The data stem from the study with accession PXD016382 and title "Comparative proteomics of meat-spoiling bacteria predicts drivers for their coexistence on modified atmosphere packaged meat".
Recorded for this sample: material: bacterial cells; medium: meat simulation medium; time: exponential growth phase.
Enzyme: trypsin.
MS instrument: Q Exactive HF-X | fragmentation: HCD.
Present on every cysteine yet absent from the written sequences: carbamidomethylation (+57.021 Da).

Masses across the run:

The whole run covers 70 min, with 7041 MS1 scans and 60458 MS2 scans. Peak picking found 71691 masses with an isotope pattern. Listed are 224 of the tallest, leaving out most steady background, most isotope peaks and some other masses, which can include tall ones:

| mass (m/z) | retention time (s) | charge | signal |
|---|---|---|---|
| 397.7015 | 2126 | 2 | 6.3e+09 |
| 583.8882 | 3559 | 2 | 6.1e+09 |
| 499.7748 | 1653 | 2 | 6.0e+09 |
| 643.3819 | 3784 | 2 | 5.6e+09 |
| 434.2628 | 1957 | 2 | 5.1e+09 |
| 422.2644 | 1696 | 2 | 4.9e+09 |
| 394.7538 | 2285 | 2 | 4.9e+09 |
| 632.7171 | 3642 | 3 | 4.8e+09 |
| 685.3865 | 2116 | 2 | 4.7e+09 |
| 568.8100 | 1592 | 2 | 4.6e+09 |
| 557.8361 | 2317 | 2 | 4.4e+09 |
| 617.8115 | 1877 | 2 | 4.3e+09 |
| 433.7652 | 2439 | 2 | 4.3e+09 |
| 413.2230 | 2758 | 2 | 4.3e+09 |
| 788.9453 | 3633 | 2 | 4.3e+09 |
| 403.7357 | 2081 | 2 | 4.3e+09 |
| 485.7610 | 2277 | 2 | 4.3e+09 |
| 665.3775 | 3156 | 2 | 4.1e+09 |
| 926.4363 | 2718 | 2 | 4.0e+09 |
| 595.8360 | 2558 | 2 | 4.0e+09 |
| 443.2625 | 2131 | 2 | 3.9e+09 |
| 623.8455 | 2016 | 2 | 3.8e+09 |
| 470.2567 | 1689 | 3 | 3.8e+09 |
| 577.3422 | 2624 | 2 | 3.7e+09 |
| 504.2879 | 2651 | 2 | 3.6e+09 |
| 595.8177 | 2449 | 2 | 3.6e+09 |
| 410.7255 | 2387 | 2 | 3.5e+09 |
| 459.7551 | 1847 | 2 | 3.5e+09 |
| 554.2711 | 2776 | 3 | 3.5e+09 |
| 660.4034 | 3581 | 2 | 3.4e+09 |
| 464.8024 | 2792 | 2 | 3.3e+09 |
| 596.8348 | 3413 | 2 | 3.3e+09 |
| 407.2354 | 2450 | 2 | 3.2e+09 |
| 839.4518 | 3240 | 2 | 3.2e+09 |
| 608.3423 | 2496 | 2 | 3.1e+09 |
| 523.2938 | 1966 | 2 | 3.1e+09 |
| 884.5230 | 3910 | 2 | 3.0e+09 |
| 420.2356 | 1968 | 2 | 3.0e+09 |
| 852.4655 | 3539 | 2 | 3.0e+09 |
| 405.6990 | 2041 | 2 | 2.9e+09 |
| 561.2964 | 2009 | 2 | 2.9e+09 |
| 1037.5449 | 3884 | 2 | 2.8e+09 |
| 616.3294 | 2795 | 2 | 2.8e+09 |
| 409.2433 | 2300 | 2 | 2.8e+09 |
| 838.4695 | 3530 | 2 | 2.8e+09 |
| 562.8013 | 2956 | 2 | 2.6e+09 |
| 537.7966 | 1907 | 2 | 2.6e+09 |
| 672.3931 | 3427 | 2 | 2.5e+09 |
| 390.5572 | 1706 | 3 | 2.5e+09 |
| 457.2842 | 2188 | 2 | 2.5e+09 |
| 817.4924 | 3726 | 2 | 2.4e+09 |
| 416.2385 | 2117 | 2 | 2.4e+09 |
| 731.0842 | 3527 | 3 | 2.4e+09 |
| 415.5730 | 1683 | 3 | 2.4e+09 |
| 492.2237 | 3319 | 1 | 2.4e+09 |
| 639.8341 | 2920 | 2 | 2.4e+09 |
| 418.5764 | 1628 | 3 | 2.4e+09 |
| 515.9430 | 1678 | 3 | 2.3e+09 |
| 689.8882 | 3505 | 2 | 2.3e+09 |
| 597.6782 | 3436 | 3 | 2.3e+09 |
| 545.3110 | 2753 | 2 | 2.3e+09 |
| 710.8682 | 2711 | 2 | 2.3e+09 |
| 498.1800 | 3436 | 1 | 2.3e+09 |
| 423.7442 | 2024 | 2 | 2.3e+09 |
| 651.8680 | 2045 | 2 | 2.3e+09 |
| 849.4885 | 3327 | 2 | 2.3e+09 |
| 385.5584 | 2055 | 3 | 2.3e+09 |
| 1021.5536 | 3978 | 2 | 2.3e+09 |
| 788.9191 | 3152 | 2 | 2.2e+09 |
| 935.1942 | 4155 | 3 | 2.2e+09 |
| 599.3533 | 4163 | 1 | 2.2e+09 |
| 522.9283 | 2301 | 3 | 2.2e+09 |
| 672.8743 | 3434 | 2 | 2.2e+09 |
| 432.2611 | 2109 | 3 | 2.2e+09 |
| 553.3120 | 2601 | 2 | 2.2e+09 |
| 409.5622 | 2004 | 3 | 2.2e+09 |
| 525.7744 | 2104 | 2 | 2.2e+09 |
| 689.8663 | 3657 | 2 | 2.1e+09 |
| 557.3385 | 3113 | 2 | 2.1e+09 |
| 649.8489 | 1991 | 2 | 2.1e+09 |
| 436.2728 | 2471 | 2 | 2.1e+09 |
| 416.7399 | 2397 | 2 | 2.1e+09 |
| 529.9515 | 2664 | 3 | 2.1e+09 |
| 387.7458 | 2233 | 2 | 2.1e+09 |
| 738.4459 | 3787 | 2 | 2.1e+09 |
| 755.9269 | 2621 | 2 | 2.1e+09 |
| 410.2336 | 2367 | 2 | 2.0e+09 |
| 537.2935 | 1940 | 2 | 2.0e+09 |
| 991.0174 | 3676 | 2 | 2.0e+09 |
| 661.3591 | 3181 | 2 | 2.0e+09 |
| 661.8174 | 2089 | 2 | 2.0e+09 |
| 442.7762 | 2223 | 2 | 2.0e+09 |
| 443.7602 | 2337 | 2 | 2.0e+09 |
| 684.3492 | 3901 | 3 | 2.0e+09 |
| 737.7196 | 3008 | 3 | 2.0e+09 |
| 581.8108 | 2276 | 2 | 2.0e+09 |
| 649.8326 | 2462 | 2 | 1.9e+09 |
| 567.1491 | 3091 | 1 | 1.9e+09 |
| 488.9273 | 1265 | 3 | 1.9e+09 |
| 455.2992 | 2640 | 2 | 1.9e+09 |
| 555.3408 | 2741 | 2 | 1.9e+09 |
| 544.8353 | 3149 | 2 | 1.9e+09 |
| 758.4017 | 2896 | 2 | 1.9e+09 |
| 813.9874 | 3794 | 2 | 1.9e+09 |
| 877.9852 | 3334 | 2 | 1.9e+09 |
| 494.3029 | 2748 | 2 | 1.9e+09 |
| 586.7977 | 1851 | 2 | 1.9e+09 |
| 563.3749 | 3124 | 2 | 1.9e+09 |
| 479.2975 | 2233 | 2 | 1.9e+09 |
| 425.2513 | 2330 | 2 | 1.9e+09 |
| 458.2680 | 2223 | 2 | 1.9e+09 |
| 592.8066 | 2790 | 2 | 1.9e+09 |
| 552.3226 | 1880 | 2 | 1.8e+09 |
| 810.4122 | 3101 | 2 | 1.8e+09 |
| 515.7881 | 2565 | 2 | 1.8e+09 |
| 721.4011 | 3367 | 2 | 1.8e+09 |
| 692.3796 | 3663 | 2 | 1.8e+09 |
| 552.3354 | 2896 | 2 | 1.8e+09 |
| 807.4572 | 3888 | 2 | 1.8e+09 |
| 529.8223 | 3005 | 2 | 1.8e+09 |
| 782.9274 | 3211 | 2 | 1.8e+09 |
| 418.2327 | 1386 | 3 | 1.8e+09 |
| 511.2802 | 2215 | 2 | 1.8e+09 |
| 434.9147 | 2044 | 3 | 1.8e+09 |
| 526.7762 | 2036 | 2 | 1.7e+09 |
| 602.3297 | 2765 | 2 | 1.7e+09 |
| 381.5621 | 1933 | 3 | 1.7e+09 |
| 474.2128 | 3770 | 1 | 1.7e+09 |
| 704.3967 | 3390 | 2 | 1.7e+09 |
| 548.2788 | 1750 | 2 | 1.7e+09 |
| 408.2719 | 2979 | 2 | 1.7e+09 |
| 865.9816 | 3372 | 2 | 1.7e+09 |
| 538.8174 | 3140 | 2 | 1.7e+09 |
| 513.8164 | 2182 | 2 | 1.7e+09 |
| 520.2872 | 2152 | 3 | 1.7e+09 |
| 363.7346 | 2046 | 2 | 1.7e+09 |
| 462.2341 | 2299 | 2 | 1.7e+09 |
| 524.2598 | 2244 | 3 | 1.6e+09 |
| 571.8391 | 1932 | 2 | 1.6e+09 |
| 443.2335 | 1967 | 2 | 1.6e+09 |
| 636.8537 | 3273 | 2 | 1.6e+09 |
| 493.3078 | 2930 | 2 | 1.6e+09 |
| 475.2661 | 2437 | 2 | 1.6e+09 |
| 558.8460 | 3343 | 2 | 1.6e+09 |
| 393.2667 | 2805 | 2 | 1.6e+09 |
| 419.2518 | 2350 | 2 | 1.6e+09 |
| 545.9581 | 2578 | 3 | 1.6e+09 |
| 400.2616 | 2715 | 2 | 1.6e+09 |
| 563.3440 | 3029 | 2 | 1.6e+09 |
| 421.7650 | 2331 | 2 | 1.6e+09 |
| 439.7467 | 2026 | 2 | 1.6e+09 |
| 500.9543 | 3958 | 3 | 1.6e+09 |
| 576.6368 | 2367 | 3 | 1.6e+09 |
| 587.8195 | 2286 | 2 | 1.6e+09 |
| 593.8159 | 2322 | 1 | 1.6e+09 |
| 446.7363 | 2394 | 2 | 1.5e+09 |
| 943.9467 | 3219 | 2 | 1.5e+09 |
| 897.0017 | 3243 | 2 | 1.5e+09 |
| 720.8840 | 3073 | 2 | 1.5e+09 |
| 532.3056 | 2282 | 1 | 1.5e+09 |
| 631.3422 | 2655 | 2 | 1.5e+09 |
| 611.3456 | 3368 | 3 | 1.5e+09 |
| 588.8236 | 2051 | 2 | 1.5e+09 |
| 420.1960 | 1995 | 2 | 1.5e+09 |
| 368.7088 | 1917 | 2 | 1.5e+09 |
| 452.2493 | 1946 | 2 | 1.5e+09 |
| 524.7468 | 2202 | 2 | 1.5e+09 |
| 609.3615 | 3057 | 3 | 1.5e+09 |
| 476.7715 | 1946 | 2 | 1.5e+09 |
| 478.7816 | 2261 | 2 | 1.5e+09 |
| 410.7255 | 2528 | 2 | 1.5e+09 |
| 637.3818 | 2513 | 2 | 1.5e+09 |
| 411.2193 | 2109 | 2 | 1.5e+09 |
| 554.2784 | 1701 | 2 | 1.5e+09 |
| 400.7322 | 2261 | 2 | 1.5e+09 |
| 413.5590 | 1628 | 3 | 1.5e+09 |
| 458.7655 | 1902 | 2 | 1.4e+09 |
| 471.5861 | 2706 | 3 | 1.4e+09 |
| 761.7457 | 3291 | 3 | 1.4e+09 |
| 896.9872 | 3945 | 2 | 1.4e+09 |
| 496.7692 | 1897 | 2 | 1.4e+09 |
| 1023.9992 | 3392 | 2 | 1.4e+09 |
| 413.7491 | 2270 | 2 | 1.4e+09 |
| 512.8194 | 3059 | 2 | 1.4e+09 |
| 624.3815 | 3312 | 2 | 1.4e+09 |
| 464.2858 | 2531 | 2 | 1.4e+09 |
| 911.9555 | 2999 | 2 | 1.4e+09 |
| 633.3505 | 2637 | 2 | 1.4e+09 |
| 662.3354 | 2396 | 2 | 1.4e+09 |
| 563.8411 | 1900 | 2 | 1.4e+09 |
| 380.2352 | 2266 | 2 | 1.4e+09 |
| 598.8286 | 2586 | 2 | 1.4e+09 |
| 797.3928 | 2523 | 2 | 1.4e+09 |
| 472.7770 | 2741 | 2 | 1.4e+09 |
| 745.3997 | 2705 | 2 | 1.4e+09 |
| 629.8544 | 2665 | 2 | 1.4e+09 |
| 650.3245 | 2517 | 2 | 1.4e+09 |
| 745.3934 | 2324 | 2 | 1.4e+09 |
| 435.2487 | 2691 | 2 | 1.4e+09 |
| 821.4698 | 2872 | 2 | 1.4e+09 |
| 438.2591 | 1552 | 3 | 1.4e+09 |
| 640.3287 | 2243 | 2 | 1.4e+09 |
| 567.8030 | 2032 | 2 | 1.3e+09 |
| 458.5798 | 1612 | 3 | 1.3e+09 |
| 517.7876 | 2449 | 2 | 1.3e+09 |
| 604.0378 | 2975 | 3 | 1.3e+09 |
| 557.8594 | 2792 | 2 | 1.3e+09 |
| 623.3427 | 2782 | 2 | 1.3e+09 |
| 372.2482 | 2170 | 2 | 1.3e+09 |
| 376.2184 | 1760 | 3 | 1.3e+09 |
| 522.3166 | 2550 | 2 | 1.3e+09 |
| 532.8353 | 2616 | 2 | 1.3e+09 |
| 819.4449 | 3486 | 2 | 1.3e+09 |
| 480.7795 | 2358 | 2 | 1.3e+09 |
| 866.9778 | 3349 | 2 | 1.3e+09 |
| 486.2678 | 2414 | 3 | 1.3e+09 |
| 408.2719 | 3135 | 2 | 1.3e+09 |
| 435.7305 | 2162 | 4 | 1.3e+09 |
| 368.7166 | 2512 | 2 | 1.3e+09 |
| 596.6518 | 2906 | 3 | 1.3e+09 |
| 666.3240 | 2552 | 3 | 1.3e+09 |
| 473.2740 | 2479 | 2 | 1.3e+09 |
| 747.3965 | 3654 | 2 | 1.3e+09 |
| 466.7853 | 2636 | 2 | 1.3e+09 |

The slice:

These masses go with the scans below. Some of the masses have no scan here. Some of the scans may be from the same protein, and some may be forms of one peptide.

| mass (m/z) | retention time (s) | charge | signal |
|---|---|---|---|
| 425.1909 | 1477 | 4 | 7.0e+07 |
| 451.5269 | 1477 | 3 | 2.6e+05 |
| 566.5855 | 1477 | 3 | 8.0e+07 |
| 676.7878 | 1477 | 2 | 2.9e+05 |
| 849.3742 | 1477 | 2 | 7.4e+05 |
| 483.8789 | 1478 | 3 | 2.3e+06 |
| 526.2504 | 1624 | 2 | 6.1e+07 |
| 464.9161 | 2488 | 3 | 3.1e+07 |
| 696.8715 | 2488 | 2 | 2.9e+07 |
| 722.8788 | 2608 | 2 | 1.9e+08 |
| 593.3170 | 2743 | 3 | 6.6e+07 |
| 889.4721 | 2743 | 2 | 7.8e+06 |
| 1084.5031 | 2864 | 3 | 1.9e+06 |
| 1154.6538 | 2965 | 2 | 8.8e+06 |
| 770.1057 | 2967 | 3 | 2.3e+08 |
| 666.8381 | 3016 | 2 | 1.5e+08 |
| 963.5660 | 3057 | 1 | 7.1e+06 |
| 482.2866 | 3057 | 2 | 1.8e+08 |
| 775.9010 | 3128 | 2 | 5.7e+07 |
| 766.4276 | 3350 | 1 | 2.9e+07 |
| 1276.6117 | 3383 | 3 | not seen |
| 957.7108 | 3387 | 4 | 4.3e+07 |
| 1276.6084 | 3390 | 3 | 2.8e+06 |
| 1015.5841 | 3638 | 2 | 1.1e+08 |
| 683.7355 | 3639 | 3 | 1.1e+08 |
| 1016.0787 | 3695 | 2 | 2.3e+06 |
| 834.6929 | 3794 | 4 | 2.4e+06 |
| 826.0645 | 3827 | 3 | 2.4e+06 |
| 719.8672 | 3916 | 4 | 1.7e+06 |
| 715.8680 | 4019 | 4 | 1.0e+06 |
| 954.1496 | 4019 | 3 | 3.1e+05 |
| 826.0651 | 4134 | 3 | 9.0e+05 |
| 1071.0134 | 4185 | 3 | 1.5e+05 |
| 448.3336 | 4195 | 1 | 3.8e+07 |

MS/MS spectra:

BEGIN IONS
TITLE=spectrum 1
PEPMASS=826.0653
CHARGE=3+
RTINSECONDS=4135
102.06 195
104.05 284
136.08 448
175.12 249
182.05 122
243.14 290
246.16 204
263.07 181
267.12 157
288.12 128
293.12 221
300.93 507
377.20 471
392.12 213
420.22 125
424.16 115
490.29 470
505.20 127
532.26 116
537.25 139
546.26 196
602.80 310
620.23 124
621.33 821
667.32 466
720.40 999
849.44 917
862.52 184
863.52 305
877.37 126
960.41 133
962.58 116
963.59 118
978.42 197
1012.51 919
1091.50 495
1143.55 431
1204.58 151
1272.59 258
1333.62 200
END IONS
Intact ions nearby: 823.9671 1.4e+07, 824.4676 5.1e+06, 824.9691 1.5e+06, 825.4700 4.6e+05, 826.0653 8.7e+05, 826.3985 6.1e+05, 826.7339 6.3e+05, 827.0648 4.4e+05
Peak labels:
720.40	y(6)
1012.51	y(8)
849.44	y(7)
621.33	y(5)
1091.50	b(9)
377.20	y(3)
490.29	y(4)
667.32	b(11)(2+)
136.08	Y immonium
1143.55	y(9)
602.80	b(10)(2+)
243.14	EL internal
104.05	M immonium
1272.59	y(10)
175.12	y(1)
293.12	YE internal
392.12	b(3)
246.16	y(2)
1333.62	b(11)
978.42	b(8)
546.26	b(9)(2+)
102.06	E immonium
263.07	b(2)
1204.58	b(10)
537.25	b(9)-H2O(2+)
960.41	b(8)-H2O
505.20	b(4)
877.37	b(7)
620.23	b(5)
424.16	EMY internal
Top candidate: DM[+15.9949]ELDKETLLEMYEVMLMAR
Confidence: firm
Other possibilities: none found
Source protein: 2-oxoisovalerate dehydrogenase subunit alpha (bkdAA, A0A2X0QP21)

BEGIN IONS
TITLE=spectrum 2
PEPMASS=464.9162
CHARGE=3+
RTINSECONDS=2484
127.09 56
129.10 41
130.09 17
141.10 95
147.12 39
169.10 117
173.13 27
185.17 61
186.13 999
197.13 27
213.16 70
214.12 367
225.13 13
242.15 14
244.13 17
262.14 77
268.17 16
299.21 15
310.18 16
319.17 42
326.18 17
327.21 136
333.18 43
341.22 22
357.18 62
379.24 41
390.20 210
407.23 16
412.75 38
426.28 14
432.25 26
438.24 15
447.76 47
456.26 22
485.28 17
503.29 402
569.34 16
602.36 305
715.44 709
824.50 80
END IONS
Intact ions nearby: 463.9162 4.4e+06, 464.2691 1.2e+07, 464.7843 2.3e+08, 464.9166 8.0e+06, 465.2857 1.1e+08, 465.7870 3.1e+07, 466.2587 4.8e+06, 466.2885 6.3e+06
Peak labels:
438.24	y(8)(2+)
225.13	b(2)-H2O
Top candidate: ELQFAADKLSDR
Confidence: tentative
Other possibilities: IVNSNSENKIM[+15.9949]K, speculative
Source protein: 2-oxoisovalerate dehydrogenase subunit alpha (bkdAA, A0A2X0QP21), if the peptide is right

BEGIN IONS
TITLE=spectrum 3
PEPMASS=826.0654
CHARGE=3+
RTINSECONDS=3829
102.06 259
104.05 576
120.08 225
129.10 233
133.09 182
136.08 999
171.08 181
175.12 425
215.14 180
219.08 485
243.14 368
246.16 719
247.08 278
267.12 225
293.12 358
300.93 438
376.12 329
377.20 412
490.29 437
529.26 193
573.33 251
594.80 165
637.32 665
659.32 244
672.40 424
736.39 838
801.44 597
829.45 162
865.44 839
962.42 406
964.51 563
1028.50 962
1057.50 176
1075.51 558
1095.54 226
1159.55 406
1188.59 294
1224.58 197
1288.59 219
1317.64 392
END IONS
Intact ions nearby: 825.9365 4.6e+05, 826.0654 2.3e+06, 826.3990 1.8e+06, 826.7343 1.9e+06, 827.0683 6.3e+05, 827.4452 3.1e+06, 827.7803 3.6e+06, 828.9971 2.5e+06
Same precursor as scan 1, but 5 min earlier. A modification may sit on another residue here, which would move the fragments between the two sites. The peaks in common include scan 1's y(1), y(2), y(3) and y(4).
Peak labels:
136.08	Y immonium
1028.50	y(8)
865.44	y(7)
736.39	y(6)
246.16	y(2)
637.32	y(5)
801.44	y(7)-CH4SO
104.05	M immonium
964.51	y(8)-CH4SO
1075.51	b(9)
219.08	a(2)
490.29	y(4)
175.12	y(1)
672.40	y(6)-CH4SO
377.20	y(3)
962.42	b(8)
1159.55	y(9)
1317.64	b(11)
243.14	EL internal
293.12	YE internal
376.12	b(3)
1188.59	b(10)
247.08	b(2)
102.06	E immonium
573.33	y(5)-CH4SO
659.32	b(11)(2+)
1288.59	y(10)
1224.58	y(10)-CH4SO
529.26	b(9)-H2O(2+)
215.14	TL internal
1057.50	b(9)-H2O
594.80	b(10)(2+)
Top candidate: DMELDKETLLEMYEVM[+15.9949]LMAR
Confidence: firm
Other possibilities: none found
Source protein: 2-oxoisovalerate dehydrogenase subunit alpha (bkdAA, A0A2X0QP21)

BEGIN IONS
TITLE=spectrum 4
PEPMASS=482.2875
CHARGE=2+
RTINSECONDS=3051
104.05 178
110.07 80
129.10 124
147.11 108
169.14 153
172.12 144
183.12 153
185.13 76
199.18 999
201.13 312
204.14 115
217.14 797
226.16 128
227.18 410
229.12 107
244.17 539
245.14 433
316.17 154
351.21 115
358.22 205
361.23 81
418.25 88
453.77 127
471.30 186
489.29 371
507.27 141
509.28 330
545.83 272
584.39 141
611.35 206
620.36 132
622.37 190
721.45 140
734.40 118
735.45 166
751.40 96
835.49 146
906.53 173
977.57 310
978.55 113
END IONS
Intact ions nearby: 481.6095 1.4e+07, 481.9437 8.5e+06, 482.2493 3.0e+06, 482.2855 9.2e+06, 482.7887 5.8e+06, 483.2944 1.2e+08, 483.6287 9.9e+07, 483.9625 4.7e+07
Peak labels:
509.28	y(5)
201.13	a(2)
622.37	y(6)
735.45	y(7)
129.10	y(1)-H2O
204.14	y(2)
351.21	y(3)
147.11	y(1)
229.12	b(2)
Top candidate: EVLLSAFGK
Confidence: firm
Other possibilities: none found
Source protein: 2-oxoisovalerate dehydrogenase subunit alpha (bkdAA, A0A2X0QP21)

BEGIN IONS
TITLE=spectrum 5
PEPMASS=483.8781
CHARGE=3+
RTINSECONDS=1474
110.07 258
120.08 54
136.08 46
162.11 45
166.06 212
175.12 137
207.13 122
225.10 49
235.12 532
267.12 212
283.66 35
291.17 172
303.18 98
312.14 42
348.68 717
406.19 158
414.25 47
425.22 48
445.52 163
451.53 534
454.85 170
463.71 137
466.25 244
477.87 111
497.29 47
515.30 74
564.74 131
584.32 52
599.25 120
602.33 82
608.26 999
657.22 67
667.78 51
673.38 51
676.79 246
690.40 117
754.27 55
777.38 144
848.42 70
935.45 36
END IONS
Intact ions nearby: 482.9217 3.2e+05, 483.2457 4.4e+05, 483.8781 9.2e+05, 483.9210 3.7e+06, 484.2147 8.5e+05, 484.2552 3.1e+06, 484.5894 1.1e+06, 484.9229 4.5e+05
Peak labels:
608.26	y(10)(2+)
348.68	y(5)(2+)
451.53	y(11)(3+)
235.12	b(2)
110.07	H immonium
676.79	y(11)(2+)
291.17	y(4)(2+)
406.19	y(6)(2+)
175.12	y(1)
463.71	y(7)(2+)
564.74	y(9)(2+)
207.13	a(2)
599.25	y(10)-H2O(2+)
477.87	parent-H2O(3+)
754.27	b(7)
667.78	y(11)-H2O(2+)
225.10	HS internal
425.22	y(3)
136.08	Y immonium
Top candidate: PHSSDDDDRSYR
Confidence: firm
Other possibilities: none found
Source protein: 2-oxoisovalerate dehydrogenase subunit alpha (bkdAA, A0A2X0QP21)

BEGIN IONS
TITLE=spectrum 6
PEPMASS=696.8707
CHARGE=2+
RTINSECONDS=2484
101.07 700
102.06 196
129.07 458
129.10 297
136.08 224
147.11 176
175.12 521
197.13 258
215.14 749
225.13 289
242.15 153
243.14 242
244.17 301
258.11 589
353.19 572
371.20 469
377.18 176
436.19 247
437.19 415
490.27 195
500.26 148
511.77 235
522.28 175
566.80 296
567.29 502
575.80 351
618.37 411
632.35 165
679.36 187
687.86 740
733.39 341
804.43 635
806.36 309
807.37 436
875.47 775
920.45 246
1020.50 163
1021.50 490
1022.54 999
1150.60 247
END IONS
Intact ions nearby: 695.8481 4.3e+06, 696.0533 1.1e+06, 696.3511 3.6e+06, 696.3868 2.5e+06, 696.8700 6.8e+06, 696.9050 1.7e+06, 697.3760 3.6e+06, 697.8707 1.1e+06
Peak labels:
1022.54	y(9)
875.47	y(8)
215.14	a(2)
687.86	parent-H2O(2+)
101.07	Q immonium
804.43	y(7)
258.11	AAD internal
353.19	b(3)-H2O
175.12	y(1)
567.29	y(10)-NH3(2+)
371.20	b(3)
618.37	y(5)
575.80	y(10)(2+)
733.39	y(6)
566.80	y(10)-H2O(2+)
225.13	b(2)-H2O
1150.60	y(10)
243.14	b(2)
511.77	y(9)(2+)
102.06	a(1)
490.27	y(4)
377.18	y(3)
632.35	y(11)(2+)
242.15	LQ internal
500.26	b(4)-H2O
Top candidate: ELQFAADKLSDR
Confidence: firm
Other possibilities: none found
Source protein: 2-oxoisovalerate dehydrogenase subunit alpha (bkdAA, A0A2X0QP21)

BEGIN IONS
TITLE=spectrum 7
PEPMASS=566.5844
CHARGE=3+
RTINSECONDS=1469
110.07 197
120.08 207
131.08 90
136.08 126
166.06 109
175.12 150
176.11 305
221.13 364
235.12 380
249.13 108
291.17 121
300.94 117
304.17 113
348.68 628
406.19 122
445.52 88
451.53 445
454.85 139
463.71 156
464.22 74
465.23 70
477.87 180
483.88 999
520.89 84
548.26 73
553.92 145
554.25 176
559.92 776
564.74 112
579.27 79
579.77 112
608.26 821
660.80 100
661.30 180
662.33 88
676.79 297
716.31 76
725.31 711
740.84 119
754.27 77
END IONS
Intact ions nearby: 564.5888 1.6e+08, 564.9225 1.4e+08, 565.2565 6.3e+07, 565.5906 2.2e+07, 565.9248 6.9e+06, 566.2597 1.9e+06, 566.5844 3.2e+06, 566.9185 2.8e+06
Compared with scan 5, the neutral mass is about 248.12 Da heavier. The two peak together, so the shorter may have broken off the longer in the ion source. Recurring here: scan 5's y(4)(2+), y(5)(2+), y(6)(2+), y(7)(2+), y(9)(2+), y(10)(2+), y(11)(2+) and y(11)(3+).
Peak labels:
483.88	y(12)(3+)
608.26	y(10)(2+)
725.31	y(12)(2+)
348.68	y(5)(2+)
451.53	y(11)(3+)
235.12	PH internal
221.13	a(2)
676.79	y(11)(2+)
120.08	F immonium
110.07	H immonium
463.71	y(7)(2+)
175.12	y(1)
136.08	Y immonium
406.19	y(6)(2+)
291.17	y(4)(2+)
564.74	y(9)(2+)
249.13	b(2)
716.31	y(12)-H2O(2+)
465.23	b(4)-H2O
Top candidate: FTPHSSDDDDRSYR
Confidence: firm
Other possibilities: none found
Source protein: 2-oxoisovalerate dehydrogenase subunit alpha (bkdAA, A0A2X0QP21)

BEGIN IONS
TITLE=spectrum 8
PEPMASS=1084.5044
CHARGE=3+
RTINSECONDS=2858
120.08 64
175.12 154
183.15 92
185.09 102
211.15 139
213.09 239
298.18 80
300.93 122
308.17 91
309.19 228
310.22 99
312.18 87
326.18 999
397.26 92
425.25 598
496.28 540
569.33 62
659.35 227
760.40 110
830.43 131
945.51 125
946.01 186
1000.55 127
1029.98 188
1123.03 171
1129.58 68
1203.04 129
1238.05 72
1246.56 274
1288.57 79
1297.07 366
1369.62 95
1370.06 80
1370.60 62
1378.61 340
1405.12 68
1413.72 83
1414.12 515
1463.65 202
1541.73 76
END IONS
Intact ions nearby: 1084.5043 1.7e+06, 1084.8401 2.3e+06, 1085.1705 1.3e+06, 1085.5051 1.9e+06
Peak labels:
326.18	b(3)
425.25	b(4)
496.28	b(5)
1414.12	y(26)(2+)
1297.07	y(24)(2+)
1378.61	y(25)(2+)
1246.56	y(23)(2+)
213.09	b(2)
659.35	b(6)
1463.65	y(27)(2+)
1029.98	y(19)(2+)
1123.03	y(21)(2+)
175.12	y(1)
211.15	PI internal
830.43	y(7)
1203.04	y(22)(2+)
1000.55	y(9)
760.40	b(7)
185.09	a(2)
1369.62	y(25)-H2O(2+)
183.15	PI-CO internal
308.17	b(3)-H2O
312.18	y(2)
1413.72	y(12)
298.18	a(3)
1288.57	y(24)-NH3(2+)
1238.05	y(23)-NH3(2+)
1405.12	y(26)-H2O(2+)
1129.58	y(10)
120.08	F immonium
569.33	y(5)
Top candidate: DPIVAYTSCGEGSSNQGDFHEGINFASVHR
Confidence: good
Other possibilities: none found
Source protein: 2-oxoisovalerate dehydrogenase subunit alpha (bkdAA, A0A2X0QP21)

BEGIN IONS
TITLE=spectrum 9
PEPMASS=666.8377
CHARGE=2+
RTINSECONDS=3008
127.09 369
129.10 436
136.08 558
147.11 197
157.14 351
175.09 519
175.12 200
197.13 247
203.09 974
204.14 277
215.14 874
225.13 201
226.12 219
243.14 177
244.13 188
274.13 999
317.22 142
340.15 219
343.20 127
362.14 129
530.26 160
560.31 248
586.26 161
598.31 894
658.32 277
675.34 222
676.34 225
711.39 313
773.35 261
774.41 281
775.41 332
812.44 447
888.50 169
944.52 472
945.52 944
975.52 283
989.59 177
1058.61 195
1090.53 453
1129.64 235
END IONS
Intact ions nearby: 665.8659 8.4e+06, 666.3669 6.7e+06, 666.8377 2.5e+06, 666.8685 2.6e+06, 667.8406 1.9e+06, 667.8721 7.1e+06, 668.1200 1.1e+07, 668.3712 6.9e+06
Peak labels:
598.31	y(4)
215.14	a(2)
136.08	Y immonium
1090.53	y(8)
812.44	y(6)
711.39	y(5)
658.32	parent-NH3(2+)
340.15	b(3)-H2O
225.13	b(2)-H2O
175.12	y(1)
243.14	b(2)
Top candidate: EIDYTLPYYR
Confidence: firm
Other possibilities: none found
Source protein: 2-oxoisovalerate dehydrogenase subunit alpha (bkdAA, A0A2X0QP21)
Probable co-eluting peptide: AMAIGLVDGNEIK, charge 2, m/z 665.87; its peaks: y(1) 147.11, b(2) 203.09, b(3) 274.13, y(5) 560.31, y(6) 675.34, y(7) 774.41, y(9) 944.52

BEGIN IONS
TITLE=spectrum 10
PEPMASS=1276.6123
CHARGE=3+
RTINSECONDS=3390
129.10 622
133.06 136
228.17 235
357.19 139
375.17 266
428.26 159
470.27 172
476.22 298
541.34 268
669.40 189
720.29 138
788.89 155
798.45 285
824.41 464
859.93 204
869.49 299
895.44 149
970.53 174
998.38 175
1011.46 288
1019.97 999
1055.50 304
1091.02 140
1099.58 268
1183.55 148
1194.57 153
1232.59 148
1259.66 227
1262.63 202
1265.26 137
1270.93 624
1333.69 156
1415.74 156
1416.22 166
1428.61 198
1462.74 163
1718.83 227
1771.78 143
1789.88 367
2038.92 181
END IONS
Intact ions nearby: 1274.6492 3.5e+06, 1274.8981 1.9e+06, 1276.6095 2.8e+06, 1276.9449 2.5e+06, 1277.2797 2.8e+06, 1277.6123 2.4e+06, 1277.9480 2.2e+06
Peak labels:
1019.97	y(19)(2+)
1270.93	parent-NH3(3+)
824.41	b(15)(2+)
1789.88	b(17)
1055.50	y(20)(2+)
869.49	b(8)
476.22	y(5)
1011.46	y(19)-NH3(2+)
798.45	b(7)
541.34	b(5)
1099.58	b(10)
375.17	y(4)
228.17	b(2)
1718.83	b(16)
859.93	b(16)(2+)
1262.63	b(11)
1428.61	y(13)
669.40	b(6)
2038.92	y(19)
998.38	y(9)
970.53	b(9)
1462.74	b(13)
428.26	b(4)
1415.74	b(27)(2+)
1333.69	b(12)
788.89	b(14)(2+)
895.44	b(17)(2+)
1183.55	y(23)(2+)
1771.78	y(16)
1091.02	y(21)(2+)
720.29	y(7)
133.06	y(1)
Top candidate: VKAEIQEATEYAENAAAPAVETLGHHVYDEDTQGGN
Confidence: firm
Other possibilities: none found
Source protein: 2-oxoisovalerate dehydrogenase subunit alpha (bkdAA, A0A2X0QP21)

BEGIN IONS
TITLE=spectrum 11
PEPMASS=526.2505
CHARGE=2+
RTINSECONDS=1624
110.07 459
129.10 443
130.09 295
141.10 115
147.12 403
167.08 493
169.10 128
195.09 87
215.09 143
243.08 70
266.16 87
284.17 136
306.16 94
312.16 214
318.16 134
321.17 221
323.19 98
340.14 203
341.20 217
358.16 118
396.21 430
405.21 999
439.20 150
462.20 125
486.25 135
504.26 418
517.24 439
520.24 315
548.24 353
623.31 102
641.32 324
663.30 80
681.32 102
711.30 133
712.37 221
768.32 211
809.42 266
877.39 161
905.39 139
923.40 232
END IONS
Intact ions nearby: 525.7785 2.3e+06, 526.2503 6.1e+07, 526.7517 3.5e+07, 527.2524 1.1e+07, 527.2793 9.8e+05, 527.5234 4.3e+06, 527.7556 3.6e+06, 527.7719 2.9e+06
Peak labels:
405.21	y(7)(2+)
110.07	H immonium
129.10	y(1)-H2O
517.24	parent-H2O(2+)
504.26	y(4)
147.12	y(1)
548.24	b(5)
641.32	y(5)
520.24	a(5)
130.09	y(1)-NH3
809.42	y(7)
321.17	y(5)(2+)
712.37	y(6)
341.20	y(3)
768.32	b(7)
340.14	b(3)
877.39	a(8)
215.09	a(2)
905.39	b(8)
284.17	y(2)
486.25	y(4)-H2O
711.30	b(6)
169.10	PA internal
358.16	HYG internal
141.10	PA-CO internal
323.19	y(3)-H2O
306.16	PAH internal
266.16	y(2)-H2O
195.09	GH internal
663.30	PAHYGH internal
243.08	b(2)
Top candidate: [-17.0265]-QMPAHYGHK
Confidence: firm
Other possibilities: none found
Source protein: 2-oxoisovalerate dehydrogenase subunit alpha (bkdAA, A0A2X0QP21)

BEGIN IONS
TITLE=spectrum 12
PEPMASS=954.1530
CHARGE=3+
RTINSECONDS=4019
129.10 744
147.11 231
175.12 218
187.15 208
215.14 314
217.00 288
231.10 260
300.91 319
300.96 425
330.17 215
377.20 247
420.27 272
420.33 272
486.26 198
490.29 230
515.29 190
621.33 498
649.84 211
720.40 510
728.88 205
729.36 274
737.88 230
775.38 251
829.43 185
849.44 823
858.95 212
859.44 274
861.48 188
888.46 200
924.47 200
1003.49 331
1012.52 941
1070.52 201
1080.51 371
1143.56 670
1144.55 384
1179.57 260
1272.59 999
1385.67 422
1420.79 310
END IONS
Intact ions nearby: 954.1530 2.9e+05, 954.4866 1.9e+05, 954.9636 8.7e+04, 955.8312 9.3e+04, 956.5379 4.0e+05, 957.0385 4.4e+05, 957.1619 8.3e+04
Peak labels:
1272.59	y(10)
1012.52	y(8)
849.44	y(7)
720.40	y(6)
621.33	y(5)
1385.67	y(11)
1003.49	b(9)
215.14	TL internal
729.36	b(13)-NH3(2+)
231.10	ET internal
775.38	b(7)
377.20	y(3)
737.88	b(13)(2+)
490.29	y(4)
175.12	y(1)
858.95	b(15)(2+)
187.15	TL-CO internal
728.88	b(13)-H2O(2+)
1070.52	b(18)(2+)
888.46	b(8)
924.47	b(16)(2+)
486.26	ELDK internal
515.29	b(5)
Top candidate: ASLKDMELDKETLLEMYEVMLMAR via the M+1 peak
Confidence: firm
Other possibilities: none found
Source protein: 2-oxoisovalerate dehydrogenase subunit alpha (bkdAA, A0A2X0QP21)

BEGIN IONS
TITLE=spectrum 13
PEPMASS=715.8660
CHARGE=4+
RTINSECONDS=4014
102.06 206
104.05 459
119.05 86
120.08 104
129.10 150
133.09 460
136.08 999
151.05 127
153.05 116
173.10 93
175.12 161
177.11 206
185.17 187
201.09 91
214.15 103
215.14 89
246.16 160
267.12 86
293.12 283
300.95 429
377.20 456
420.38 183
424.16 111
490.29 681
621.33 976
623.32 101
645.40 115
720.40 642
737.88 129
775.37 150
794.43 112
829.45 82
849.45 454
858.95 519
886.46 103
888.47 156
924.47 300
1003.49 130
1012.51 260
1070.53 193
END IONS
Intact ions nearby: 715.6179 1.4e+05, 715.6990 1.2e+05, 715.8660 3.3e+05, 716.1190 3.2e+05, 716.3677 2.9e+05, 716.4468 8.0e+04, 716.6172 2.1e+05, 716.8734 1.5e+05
Peak labels:
136.08	Y immonium
621.33	y(5)
490.29	y(4)
720.40	y(6)
858.95	b(15)(2+)
104.05	M immonium
377.20	y(3)
849.45	y(7)
924.47	b(16)(2+)
293.12	YE internal
1012.51	y(8)
102.06	E immonium
1070.53	b(18)(2+)
175.12	y(1)
246.16	y(2)
888.47	b(8)
775.37	b(7)
1003.49	b(9)
737.88	b(13)(2+)
794.43	b(14)(2+)
424.16	EMY internal
215.14	TL internal
Top candidate: ASLKDMELDKETLLEMYEVMLMAR via the M+1 peak
Confidence: firm
Other possibilities: none found
Source protein: 2-oxoisovalerate dehydrogenase subunit alpha (bkdAA, A0A2X0QP21)

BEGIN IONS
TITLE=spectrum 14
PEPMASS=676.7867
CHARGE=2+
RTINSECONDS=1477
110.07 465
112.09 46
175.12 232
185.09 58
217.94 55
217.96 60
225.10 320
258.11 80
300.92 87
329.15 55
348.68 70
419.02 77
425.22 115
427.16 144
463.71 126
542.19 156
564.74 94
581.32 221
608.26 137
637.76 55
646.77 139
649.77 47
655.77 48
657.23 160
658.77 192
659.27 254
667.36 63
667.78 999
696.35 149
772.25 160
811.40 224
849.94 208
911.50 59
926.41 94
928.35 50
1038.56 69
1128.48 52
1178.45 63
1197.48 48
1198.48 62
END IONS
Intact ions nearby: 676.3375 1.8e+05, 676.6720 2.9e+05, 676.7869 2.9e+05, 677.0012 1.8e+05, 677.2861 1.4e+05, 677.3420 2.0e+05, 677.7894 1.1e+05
Against scan 5, the neutral mass is about 97.05 Da lighter. The two peak together, so the shorter may have broken off the longer in the ion source. The peaks in common include scan 5's y(1), y(3), y(5)(2+), y(7)(2+), y(9)(2+) and y(10)(2+). Shifted by that mass: scan 5's b(7) to 657.23 (b(6) here).
Peak labels:
667.78	parent-H2O(2+)
110.07	H immonium
225.10	b(2)
175.12	y(1)
581.32	y(4)
772.25	b(7)
657.23	b(6)
542.19	b(5)
696.35	y(5)
427.16	b(4)
608.26	y(10)(2+)
463.71	y(7)(2+)
425.22	y(3)
564.74	y(9)(2+)
926.41	y(7)
348.68	y(5)(2+)
1178.45	b(10)
1198.48	y(10)-NH3
1128.48	y(9)
928.35	b(8)
1197.48	y(10)-H2O
112.09	R-NH3 immonium
Top candidate: HSSDDDDRSYR
Confidence: firm
Other possibilities: none found
Source protein: 2-oxoisovalerate dehydrogenase subunit alpha (bkdAA, A0A2X0QP21)

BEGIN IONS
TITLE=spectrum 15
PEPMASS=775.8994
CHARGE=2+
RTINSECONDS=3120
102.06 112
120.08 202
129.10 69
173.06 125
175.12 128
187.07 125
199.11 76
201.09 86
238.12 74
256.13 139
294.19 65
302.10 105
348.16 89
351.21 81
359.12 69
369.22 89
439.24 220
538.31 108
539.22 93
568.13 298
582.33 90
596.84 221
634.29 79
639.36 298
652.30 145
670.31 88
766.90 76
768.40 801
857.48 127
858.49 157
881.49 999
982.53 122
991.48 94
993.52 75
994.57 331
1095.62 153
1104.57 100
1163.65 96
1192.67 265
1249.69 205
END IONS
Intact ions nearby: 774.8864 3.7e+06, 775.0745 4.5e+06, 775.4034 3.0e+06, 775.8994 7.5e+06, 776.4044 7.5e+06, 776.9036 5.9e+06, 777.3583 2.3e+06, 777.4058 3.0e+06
Peak labels:
881.49	y(7)
768.40	y(6)
994.57	y(8)
639.36	y(5)
1192.67	y(10)
596.84	y(10)(2+)
439.24	y(3)
1249.69	y(11)
1095.62	y(9)
652.30	b(7)-H2O
256.13	GPT internal
175.12	y(1)
173.06	b(2)
187.07	GE internal
102.06	E immonium
538.31	y(4)
302.10	b(3)
539.22	b(6)-H2O
369.22	GPTL internal
670.31	b(7)
199.11	PT internal
766.90	parent-H2O(2+)
238.12	GPT-H2O internal
359.12	b(4)
Top candidate: DGEGPTLIETVTYR
Confidence: firm
Other possibilities: none found
Source protein: 2-oxoisovalerate dehydrogenase subunit alpha (bkdAA, A0A2X0QP21)

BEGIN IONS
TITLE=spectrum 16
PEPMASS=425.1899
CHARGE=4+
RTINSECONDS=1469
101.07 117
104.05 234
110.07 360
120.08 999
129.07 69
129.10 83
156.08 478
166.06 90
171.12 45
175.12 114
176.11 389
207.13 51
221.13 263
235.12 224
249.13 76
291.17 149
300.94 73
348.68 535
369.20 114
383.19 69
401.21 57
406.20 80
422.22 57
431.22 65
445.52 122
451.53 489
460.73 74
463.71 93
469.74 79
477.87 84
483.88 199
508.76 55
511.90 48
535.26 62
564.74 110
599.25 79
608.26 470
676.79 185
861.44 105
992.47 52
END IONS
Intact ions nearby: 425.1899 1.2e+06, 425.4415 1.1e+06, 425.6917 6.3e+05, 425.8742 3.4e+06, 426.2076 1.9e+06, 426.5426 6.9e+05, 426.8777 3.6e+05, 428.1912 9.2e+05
Same neutral mass as scan 7, at another charge and at about the same time. The peaks in common include scan 7's y(5)(2+), y(6)(2+), y(7)(2+), y(9)(2+), y(10)(2+), y(11)(2+), y(11)(3+) and y(12)(3+).
Peak labels:
120.08	F immonium
348.68	y(5)(2+)
451.53	y(11)(3+)
608.26	y(10)(2+)
110.07	H immonium
221.13	a(2)
235.12	PH internal
483.88	y(12)(3+)
676.79	y(11)(2+)
291.17	y(4)(2+)
175.12	y(1)
564.74	y(9)(2+)
463.71	y(7)(2+)
406.20	y(6)(2+)
599.25	y(10)-H2O(2+)
249.13	b(2)
207.13	PH-CO internal
Top candidate: FTPHSSDDDDRSYR
Confidence: firm
Other possibilities: none found
Source protein: 2-oxoisovalerate dehydrogenase subunit alpha (bkdAA, A0A2X0QP21)

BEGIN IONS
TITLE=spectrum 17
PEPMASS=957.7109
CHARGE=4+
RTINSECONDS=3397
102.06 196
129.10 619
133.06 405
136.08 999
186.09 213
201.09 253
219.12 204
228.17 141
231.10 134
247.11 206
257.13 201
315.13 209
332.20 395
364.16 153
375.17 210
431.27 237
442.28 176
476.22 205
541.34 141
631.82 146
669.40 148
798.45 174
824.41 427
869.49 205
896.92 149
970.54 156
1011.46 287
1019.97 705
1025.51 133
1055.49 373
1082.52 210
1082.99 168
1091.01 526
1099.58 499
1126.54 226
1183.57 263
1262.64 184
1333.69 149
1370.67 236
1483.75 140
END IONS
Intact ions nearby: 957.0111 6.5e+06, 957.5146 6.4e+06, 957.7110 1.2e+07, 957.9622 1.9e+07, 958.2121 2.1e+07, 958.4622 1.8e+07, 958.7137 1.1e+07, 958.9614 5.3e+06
The same neutral mass as scan 10, at another charge and at about the same time. The peaks in common include scan 10's b(12), b(15)(2+), y(1), y(4), y(5), y(19)(2+), y(20)(2+) and y(21)(2+).
Peak labels:
136.08	Y immonium
1019.97	y(19)(2+)
1091.01	y(21)(2+)
1099.58	b(10)
824.41	b(15)(2+)
133.06	y(1)
1055.49	y(20)(2+)
1011.46	y(19)-NH3(2+)
201.09	AE internal
1126.54	y(22)(2+)
186.09	NA internal
375.17	y(4)
315.13	AEN internal
247.11	y(3)
869.49	b(8)
476.22	y(5)
257.13	NAA internal
102.06	E immonium
1262.64	b(11)
798.45	b(7)
970.54	b(9)
364.16	EYA internal
1333.69	b(12)
669.40	b(6)
631.82	b(11)(2+)
541.34	b(5)
228.17	b(2)
231.10	TE internal
Top candidate: VKAEIQEATEYAENAAAPAVETLGHHVYDEDTQGGN
Confidence: good
Other possibilities: none found
Source protein: 2-oxoisovalerate dehydrogenase subunit alpha (bkdAA, A0A2X0QP21)

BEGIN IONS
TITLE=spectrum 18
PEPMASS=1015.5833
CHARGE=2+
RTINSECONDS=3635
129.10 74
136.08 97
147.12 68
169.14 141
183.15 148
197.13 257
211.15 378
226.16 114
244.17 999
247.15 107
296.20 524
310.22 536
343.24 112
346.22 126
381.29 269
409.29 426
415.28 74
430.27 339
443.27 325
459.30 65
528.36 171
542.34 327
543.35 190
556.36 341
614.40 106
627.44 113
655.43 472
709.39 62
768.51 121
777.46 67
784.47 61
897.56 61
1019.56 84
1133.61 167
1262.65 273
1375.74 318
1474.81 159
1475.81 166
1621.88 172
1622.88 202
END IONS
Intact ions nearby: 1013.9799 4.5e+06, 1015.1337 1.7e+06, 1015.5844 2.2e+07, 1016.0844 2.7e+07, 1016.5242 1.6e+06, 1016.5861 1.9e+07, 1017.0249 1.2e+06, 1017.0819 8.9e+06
Peak labels:
244.17	y(2)
310.22	b(3)
296.20	PVV internal
655.43	b(6)
409.29	b(4)
211.15	b(2)
556.36	b(5)
430.27	y(4)
542.34	PVVFV internal
443.27	PVVF internal
1375.74	y(12)
1262.65	y(11)
381.29	a(4)
197.13	PV internal
1622.88	y(14) 13C
543.35	y(5)
1621.88	y(14)
528.36	a(5)
1133.61	y(10)
1475.81	y(13) 13C
1474.81	y(13)
183.15	a(2)
169.14	PV-CO internal
346.22	VVF internal
768.51	b(7)
226.16	y(2)-H2O
343.24	y(3)
247.15	VF internal
614.40	y(6)
136.08	Y immonium
1019.56	y(9)
129.10	y(1)-H2O
147.12	y(1)
777.46	y(7)
459.30	VFVI internal
897.56	b(8)
Top candidate: LPVVFVIENNQYAISVPK
Confidence: firm
Other possibilities: none found
Source protein: 2-oxoisovalerate dehydrogenase subunit alpha (bkdAA, A0A2X0QP21)

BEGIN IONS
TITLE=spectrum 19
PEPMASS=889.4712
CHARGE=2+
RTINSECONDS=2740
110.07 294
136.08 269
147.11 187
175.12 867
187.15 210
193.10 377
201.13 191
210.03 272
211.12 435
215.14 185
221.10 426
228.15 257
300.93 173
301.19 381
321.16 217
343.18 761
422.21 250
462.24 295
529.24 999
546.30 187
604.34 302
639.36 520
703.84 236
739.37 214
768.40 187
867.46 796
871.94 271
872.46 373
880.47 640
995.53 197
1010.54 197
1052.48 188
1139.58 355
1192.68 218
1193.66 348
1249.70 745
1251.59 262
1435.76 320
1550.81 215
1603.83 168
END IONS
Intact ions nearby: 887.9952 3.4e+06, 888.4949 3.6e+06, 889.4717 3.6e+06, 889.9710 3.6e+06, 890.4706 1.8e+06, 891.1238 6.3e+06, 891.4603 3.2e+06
Compared with scan 15, the neutral mass is about 227.14 Da heavier. Shared peaks include that scan's y(1), y(5), y(6), y(10) and y(11). Shifted by that mass: that scan's b(3) to 529.24 (b(5) here).
Peak labels:
529.24	b(5)
175.12	y(1)
343.18	b(3)
1249.70	y(11)
880.47	parent-H2O(2+)
639.36	y(5)
211.12	b(2)-NH3
1139.58	b(11)
1435.76	y(13)
136.08	Y immonium
228.15	b(2)
422.21	y(3)-NH3
1192.68	y(10)
321.16	y(2)-NH3
187.15	TL-CO internal
1010.54	b(10)
201.13	TV internal
768.40	y(6)
215.14	TL internal
1603.83	b(15)
Top candidate: ARDGEGPTLIETVTYR
Confidence: good
Other possibilities: none found
Source protein: 2-oxoisovalerate dehydrogenase subunit alpha (bkdAA, A0A2X0QP21)

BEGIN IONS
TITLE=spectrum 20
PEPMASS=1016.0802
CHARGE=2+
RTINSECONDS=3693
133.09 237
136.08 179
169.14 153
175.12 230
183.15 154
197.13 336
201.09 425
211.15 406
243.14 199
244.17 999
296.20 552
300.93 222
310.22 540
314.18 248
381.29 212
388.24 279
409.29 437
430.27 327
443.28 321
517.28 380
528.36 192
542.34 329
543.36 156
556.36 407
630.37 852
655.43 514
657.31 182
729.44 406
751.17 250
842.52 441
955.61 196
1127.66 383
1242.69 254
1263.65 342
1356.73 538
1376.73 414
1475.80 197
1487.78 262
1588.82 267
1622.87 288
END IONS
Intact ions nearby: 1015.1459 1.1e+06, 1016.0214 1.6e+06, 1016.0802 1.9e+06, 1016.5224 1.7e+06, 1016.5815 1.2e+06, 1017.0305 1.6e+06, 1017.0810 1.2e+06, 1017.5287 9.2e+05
Against scan 18, this peptide measures about 0.99 Da heavier. Shared peaks include that scan's b(2), b(3), b(4), b(5), b(6), y(2), y(4) and y(5). Shifted by that mass: that scan's y(11) to 1263.65, y(12) to 1376.73, y(13) to 1475.80, y(14) to 1622.87.
Peak labels:
244.17	y(2)
296.20	PVV internal
310.22	b(3)
655.43	b(6)
409.29	b(4)
1376.73	y(12)
556.36	b(5)
211.15	b(2)
1263.65	y(11)
542.34	PVVFV internal
430.27	y(4)
1622.87	y(14)
381.29	a(4)
1475.80	y(13)
528.36	a(5)
136.08	Y immonium
543.36	y(5)
183.15	a(2)
Top candidate: LPVVFVIENN[+0.9840]QYAISVPK
Confidence: tentative
Other possibilities: LPVVFVIEN[+0.9840]NQYAISVPK, speculative; LPVVFVIENNQ[+0.9840]YAISVPK, speculative
Source protein: 2-oxoisovalerate dehydrogenase subunit alpha (bkdAA, A0A2X0QP21)

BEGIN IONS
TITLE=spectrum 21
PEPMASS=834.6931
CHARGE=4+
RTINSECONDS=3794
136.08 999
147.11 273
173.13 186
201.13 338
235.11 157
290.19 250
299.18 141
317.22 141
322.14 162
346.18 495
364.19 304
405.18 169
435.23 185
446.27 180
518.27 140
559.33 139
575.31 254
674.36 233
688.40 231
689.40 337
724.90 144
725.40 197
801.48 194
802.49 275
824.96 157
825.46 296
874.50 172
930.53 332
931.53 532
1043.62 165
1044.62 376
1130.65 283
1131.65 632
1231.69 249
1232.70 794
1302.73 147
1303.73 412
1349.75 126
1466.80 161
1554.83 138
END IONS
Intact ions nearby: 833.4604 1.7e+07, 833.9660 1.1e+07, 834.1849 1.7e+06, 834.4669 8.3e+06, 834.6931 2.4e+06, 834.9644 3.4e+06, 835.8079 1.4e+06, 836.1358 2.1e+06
Peak labels:
201.13	a(2)
147.11	y(1)
446.27	y(4)
317.22	y(3)
1554.83	y(16)
Top candidate: EVAVITGGNGGGRPDMAQAGGKDASQIPAALEAVK
Confidence: speculative
Other possibilities: none found

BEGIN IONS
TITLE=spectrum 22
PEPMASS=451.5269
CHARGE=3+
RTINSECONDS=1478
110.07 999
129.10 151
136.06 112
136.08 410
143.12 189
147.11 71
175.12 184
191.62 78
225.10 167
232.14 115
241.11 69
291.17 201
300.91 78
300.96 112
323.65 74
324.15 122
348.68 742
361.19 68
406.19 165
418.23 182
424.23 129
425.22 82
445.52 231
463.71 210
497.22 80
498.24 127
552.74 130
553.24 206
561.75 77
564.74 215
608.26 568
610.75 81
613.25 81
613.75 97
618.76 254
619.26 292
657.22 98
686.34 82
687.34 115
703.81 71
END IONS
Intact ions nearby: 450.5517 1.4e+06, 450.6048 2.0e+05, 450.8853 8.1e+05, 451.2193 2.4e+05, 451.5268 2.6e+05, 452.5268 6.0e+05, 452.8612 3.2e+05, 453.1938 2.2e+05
The same neutral mass as scan 14, in a different charge state and at about the same time. Recurring here: scan 14's b(2), b(6), y(1), y(3), y(5)(2+), y(7)(2+), y(9)(2+) and y(10)(2+).
Peak labels:
110.07	H immonium
348.68	y(5)(2+)
608.26	y(10)(2+)
136.08	Y immonium
445.52	parent-H2O(3+)
564.74	y(9)(2+)
463.71	y(7)(2+)
291.17	y(4)(2+)
175.12	y(1)
225.10	b(2)
406.19	y(6)(2+)
657.22	b(6)
425.22	y(3)
Top candidate: HSSDDDDRSYR
Confidence: firm
Other possibilities: none found
Source protein: 2-oxoisovalerate dehydrogenase subunit alpha (bkdAA, A0A2X0QP21)

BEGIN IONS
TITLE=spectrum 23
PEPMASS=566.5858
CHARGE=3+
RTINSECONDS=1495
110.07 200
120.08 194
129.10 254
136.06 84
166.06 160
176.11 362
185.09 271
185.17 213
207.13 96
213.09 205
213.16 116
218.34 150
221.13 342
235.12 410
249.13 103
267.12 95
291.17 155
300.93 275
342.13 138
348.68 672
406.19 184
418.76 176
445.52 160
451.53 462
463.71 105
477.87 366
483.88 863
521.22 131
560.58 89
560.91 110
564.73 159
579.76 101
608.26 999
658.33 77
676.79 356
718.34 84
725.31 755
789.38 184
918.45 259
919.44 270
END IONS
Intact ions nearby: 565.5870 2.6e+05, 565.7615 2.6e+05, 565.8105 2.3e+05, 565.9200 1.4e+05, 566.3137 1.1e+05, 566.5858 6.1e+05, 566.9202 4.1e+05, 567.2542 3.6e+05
Same precursor as scan 7 and at about the same time. Shared peaks include that scan's y(6)(2+), y(7)(2+), y(9)(2+), y(10)(2+), y(11)(2+), y(11)(3+), y(12)(2+) and y(12)(3+).
Peak labels:
608.26	y(10)(2+)
483.88	y(12)(3+)
725.31	y(12)(2+)
348.68	y(5)(2+)
451.53	y(11)(3+)
235.12	PH internal
676.79	y(11)(2+)
221.13	a(2)
110.07	H immonium
120.08	F immonium
406.19	y(6)(2+)
564.73	y(9)(2+)
291.17	y(4)(2+)
521.22	y(8)(2+)
560.91	parent-NH3(3+)
463.71	y(7)(2+)
249.13	b(2)
207.13	PH-CO internal
560.58	parent-H2O(3+)
Top candidate: FTPHSSDDDDRSYR
Confidence: firm
Other possibilities: none found
Source protein: 2-oxoisovalerate dehydrogenase subunit alpha (bkdAA, A0A2X0QP21)

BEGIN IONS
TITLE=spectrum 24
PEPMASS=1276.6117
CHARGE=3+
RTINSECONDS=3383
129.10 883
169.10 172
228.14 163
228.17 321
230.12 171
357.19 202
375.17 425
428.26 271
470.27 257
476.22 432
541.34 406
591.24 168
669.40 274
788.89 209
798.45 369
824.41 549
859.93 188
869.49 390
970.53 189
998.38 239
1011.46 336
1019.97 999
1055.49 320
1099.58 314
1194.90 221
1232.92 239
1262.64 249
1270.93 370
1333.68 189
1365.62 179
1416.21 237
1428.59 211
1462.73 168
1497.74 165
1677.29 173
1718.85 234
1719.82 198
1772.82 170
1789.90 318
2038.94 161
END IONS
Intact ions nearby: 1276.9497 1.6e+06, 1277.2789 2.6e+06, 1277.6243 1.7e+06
The same neutral mass as scan 17, at another charge and at about the same time. Shared peaks include scan 17's b(10), b(11), b(12), b(15)(2+), y(4), y(5), y(19)(2+) and y(20)(2+).
Peak labels:
1019.97	y(19)(2+)
824.41	b(15)(2+)
476.22	y(5)
375.17	y(4)
541.34	b(5)
869.49	b(8)
1270.93	parent-NH3(3+)
798.45	b(7)
1011.46	y(19)-NH3(2+)
228.17	b(2)
1055.49	y(20)(2+)
1099.58	b(10)
669.40	b(6)
428.26	b(4)
1262.64	b(11)
998.38	y(9)
1718.85	b(16)
1428.59	y(13)
788.89	b(14)(2+)
970.53	b(9)
1333.68	b(12)
859.93	b(16)(2+)
169.10	AP internal
230.12	TQ internal
1462.73	b(13)
591.24	y(6)
2038.94	y(19)
Top candidate: VKAEIQEATEYAENAAAPAVETLGHHVYDEDTQGGN
Confidence: firm
Other possibilities: none found
Source protein: 2-oxoisovalerate dehydrogenase subunit alpha (bkdAA, A0A2X0QP21)

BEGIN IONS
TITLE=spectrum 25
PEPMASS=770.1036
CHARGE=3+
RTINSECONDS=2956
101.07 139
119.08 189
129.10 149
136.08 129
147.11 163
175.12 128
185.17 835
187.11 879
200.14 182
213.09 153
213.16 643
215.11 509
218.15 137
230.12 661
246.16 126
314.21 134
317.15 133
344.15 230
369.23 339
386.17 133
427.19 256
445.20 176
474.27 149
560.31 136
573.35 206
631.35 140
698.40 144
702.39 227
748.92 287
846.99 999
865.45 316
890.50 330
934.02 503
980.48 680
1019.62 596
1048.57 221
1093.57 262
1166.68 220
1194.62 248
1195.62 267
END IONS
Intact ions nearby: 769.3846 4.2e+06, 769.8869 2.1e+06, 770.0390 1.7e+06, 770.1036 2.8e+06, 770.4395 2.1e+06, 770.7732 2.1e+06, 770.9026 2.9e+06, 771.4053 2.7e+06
Peak labels:
846.99	y(17)(2+)
185.17	a(2)
230.12	TQ internal
213.16	b(2)
1019.62	y(11)
934.02	y(19)(2+)
890.50	y(18)(2+)
748.92	y(15)(2+)
1048.57	y(21)(2+)
1166.68	y(12)
200.14	y(2)-H2O
147.11	y(1)
129.10	y(1)-H2O
698.40	y(14)(2+)
101.07	Q immonium
218.15	y(2)
314.21	b(3)
317.15	TQS internal
Top candidate: IVTQSSPVTTQFPHAAGIALAAK
Confidence: firm
Other possibilities: none found
Source protein: 2-oxoisovalerate dehydrogenase subunit alpha (bkdAA, A0A2X0QP21)
Probable co-eluting peptide: DVETLDYEVEVAR, charge 2, m/z 769.38; its peaks: y(1) 175.12, b(2) 215.11, y(2) 246.16, b(3) 344.15, b(4) 445.20, y(4) 474.27, y(5) 573.35, y(6) 702.39, y(7) 865.45, y(8) 980.48, y(9) 1093.57, y(10) 1194.62

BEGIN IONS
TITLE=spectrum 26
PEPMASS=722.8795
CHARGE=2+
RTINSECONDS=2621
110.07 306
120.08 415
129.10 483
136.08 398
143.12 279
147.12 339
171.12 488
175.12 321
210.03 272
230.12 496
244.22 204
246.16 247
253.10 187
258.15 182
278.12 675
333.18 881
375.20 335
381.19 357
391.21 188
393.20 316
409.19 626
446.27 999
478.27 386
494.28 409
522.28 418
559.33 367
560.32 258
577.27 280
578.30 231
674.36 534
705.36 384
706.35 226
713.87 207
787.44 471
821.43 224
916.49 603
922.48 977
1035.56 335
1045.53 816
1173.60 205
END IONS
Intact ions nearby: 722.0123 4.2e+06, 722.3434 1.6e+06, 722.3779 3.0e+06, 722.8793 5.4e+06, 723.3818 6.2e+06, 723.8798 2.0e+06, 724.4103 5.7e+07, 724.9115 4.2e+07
Peak labels:
1045.53	y(9)
916.49	y(8)
674.36	y(6)
171.12	b(2)
787.44	y(7)
559.33	y(5)
375.20	y(3)
175.12	y(1)
143.12	a(2)
246.16	y(2)
578.30	y(10)-H2O(2+)
713.87	parent-H2O(2+)
1173.60	y(10)
Top candidate: VATQEELDAIEAR
Confidence: firm
Other possibilities: none found
Source protein: 2-oxoisovalerate dehydrogenase subunit alpha (bkdAA, A0A2X0QP21)

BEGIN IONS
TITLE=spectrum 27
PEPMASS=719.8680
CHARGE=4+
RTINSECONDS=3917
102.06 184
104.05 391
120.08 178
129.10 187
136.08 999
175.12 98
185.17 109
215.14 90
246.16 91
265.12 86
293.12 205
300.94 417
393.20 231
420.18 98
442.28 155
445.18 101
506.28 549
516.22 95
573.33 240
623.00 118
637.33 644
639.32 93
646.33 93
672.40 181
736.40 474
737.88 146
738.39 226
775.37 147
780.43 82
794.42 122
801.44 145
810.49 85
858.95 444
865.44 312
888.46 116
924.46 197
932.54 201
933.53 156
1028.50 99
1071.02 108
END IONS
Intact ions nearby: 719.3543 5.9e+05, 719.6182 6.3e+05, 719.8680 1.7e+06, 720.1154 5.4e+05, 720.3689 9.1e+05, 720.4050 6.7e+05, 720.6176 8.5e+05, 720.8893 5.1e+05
Peak labels:
136.08	Y immonium
637.33	y(5)
506.28	y(4)
736.40	y(6)
858.95	b(15)(2+)
104.05	M immonium
865.44	y(7)
573.33	y(5)-CH4SO
393.20	y(3)
293.12	YE internal
924.46	b(16)(2+)
102.06	E immonium
442.28	y(4)-CH4SO
775.37	b(7)
737.88	b(13)(2+)
801.44	y(7)-CH4SO
794.42	b(14)(2+)
888.46	b(8)
1028.50	y(8)
175.12	y(1)
646.33	b(6)
246.16	y(2)
215.14	TL internal
265.12	YE-CO internal
Top candidate: ASLKDMELDKETLLEMYEVMLM[+15.9949]AR via the M+1 peak
Confidence: firm
Other possibilities: none found
Source protein: 2-oxoisovalerate dehydrogenase subunit alpha (bkdAA, A0A2X0QP21)

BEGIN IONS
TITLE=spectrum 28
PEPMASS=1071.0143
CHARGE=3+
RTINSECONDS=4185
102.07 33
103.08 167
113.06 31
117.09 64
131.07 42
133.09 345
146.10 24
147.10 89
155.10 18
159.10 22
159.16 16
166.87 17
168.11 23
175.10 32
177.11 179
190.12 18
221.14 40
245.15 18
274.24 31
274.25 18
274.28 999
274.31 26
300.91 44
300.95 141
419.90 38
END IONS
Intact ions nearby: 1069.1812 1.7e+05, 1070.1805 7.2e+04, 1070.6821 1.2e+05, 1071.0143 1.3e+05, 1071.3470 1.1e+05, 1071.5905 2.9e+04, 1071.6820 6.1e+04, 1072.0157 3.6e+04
Peak labels: none made
Top candidate: unknown

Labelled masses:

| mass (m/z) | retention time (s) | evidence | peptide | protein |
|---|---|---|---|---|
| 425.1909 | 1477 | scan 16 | FTPHSSDDDDRSYR | bkdAA |
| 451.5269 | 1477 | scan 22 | HSSDDDDRSYR | bkdAA |
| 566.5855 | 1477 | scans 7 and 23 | FTPHSSDDDDRSYR | bkdAA |
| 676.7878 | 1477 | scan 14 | HSSDDDDRSYR | bkdAA |
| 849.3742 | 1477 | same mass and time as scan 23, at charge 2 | FTPHSSDDDDRSYR | bkdAA |
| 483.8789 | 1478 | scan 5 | PHSSDDDDRSYR | bkdAA |
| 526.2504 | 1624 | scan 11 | [-17.0265]-QMPAHYGHK | bkdAA |
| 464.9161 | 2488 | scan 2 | ELQFAADKLSDR (uncertain) | bkdAA, if the peptide is right |
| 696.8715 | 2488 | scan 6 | ELQFAADKLSDR | bkdAA |
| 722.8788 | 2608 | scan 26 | VATQEELDAIEAR | bkdAA |
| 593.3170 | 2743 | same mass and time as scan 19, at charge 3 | ARDGEGPTLIETVTYR | bkdAA |
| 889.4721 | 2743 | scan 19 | ARDGEGPTLIETVTYR | bkdAA |
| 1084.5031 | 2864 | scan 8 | DPIVAYTSCGEGSSNQGDFHEGINFASVHR | bkdAA |
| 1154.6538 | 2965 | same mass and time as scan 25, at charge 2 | IVTQSSPVTTQFPHAAGIALAAK | bkdAA |
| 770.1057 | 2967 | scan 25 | IVTQSSPVTTQFPHAAGIALAAK | bkdAA |
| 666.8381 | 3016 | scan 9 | EIDYTLPYYR | bkdAA |
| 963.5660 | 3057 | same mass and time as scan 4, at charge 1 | EVLLSAFGK | bkdAA |
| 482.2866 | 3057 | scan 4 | EVLLSAFGK | bkdAA |
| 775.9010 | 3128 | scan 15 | DGEGPTLIETVTYR | bkdAA |
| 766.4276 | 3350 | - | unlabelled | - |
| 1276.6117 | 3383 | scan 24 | VKAEIQEATEYAENAAAPAVETLGHHVYDEDTQGGN | bkdAA |
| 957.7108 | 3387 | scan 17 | VKAEIQEATEYAENAAAPAVETLGHHVYDEDTQGGN | bkdAA |
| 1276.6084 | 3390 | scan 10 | VKAEIQEATEYAENAAAPAVETLGHHVYDEDTQGGN | bkdAA |
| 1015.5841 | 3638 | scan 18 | LPVVFVIENNQYAISVPK | bkdAA |
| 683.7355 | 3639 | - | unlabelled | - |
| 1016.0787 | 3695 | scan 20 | LPVVFVIENN[+0.9840]QYAISVPK (site uncertain) | bkdAA |
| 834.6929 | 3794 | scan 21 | EVAVITGGNGGGRPDMAQAGGKDASQIPAALEAVK (only a guess) | - |
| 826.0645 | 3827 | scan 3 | DMELDKETLLEMYEVM[+15.9949]LMAR | bkdAA |
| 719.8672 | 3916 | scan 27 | ASLKDMELDKETLLEMYEVMLM[+15.9949]AR via the M+1 peak | bkdAA |
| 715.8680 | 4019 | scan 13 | ASLKDMELDKETLLEMYEVMLMAR via the M+1 peak | bkdAA |
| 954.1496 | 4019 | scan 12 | ASLKDMELDKETLLEMYEVMLMAR via the M+1 peak | bkdAA |
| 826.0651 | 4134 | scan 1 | DM[+15.9949]ELDKETLLEMYEVMLMAR | bkdAA |
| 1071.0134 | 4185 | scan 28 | unlabelled | - |
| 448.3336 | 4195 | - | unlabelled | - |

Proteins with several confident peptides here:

- Scans 1, 3, 4, 5, 6, 7, 8, 9, 10, 11, 12, 13, 14, 15, 16, 17, 18, 19, 20, 22, 23, 24, 25, 26 and 27: 16 peptides of 2-oxoisovalerate dehydrogenase subunit alpha (bkdAA, A0A2X0QP21). These scans cover residues 11-34, 72-81, 95-103, 113-121, 125-147, 151-210, 240-269 and 295-343 of its 343 residues. Scan 2 may belong here too.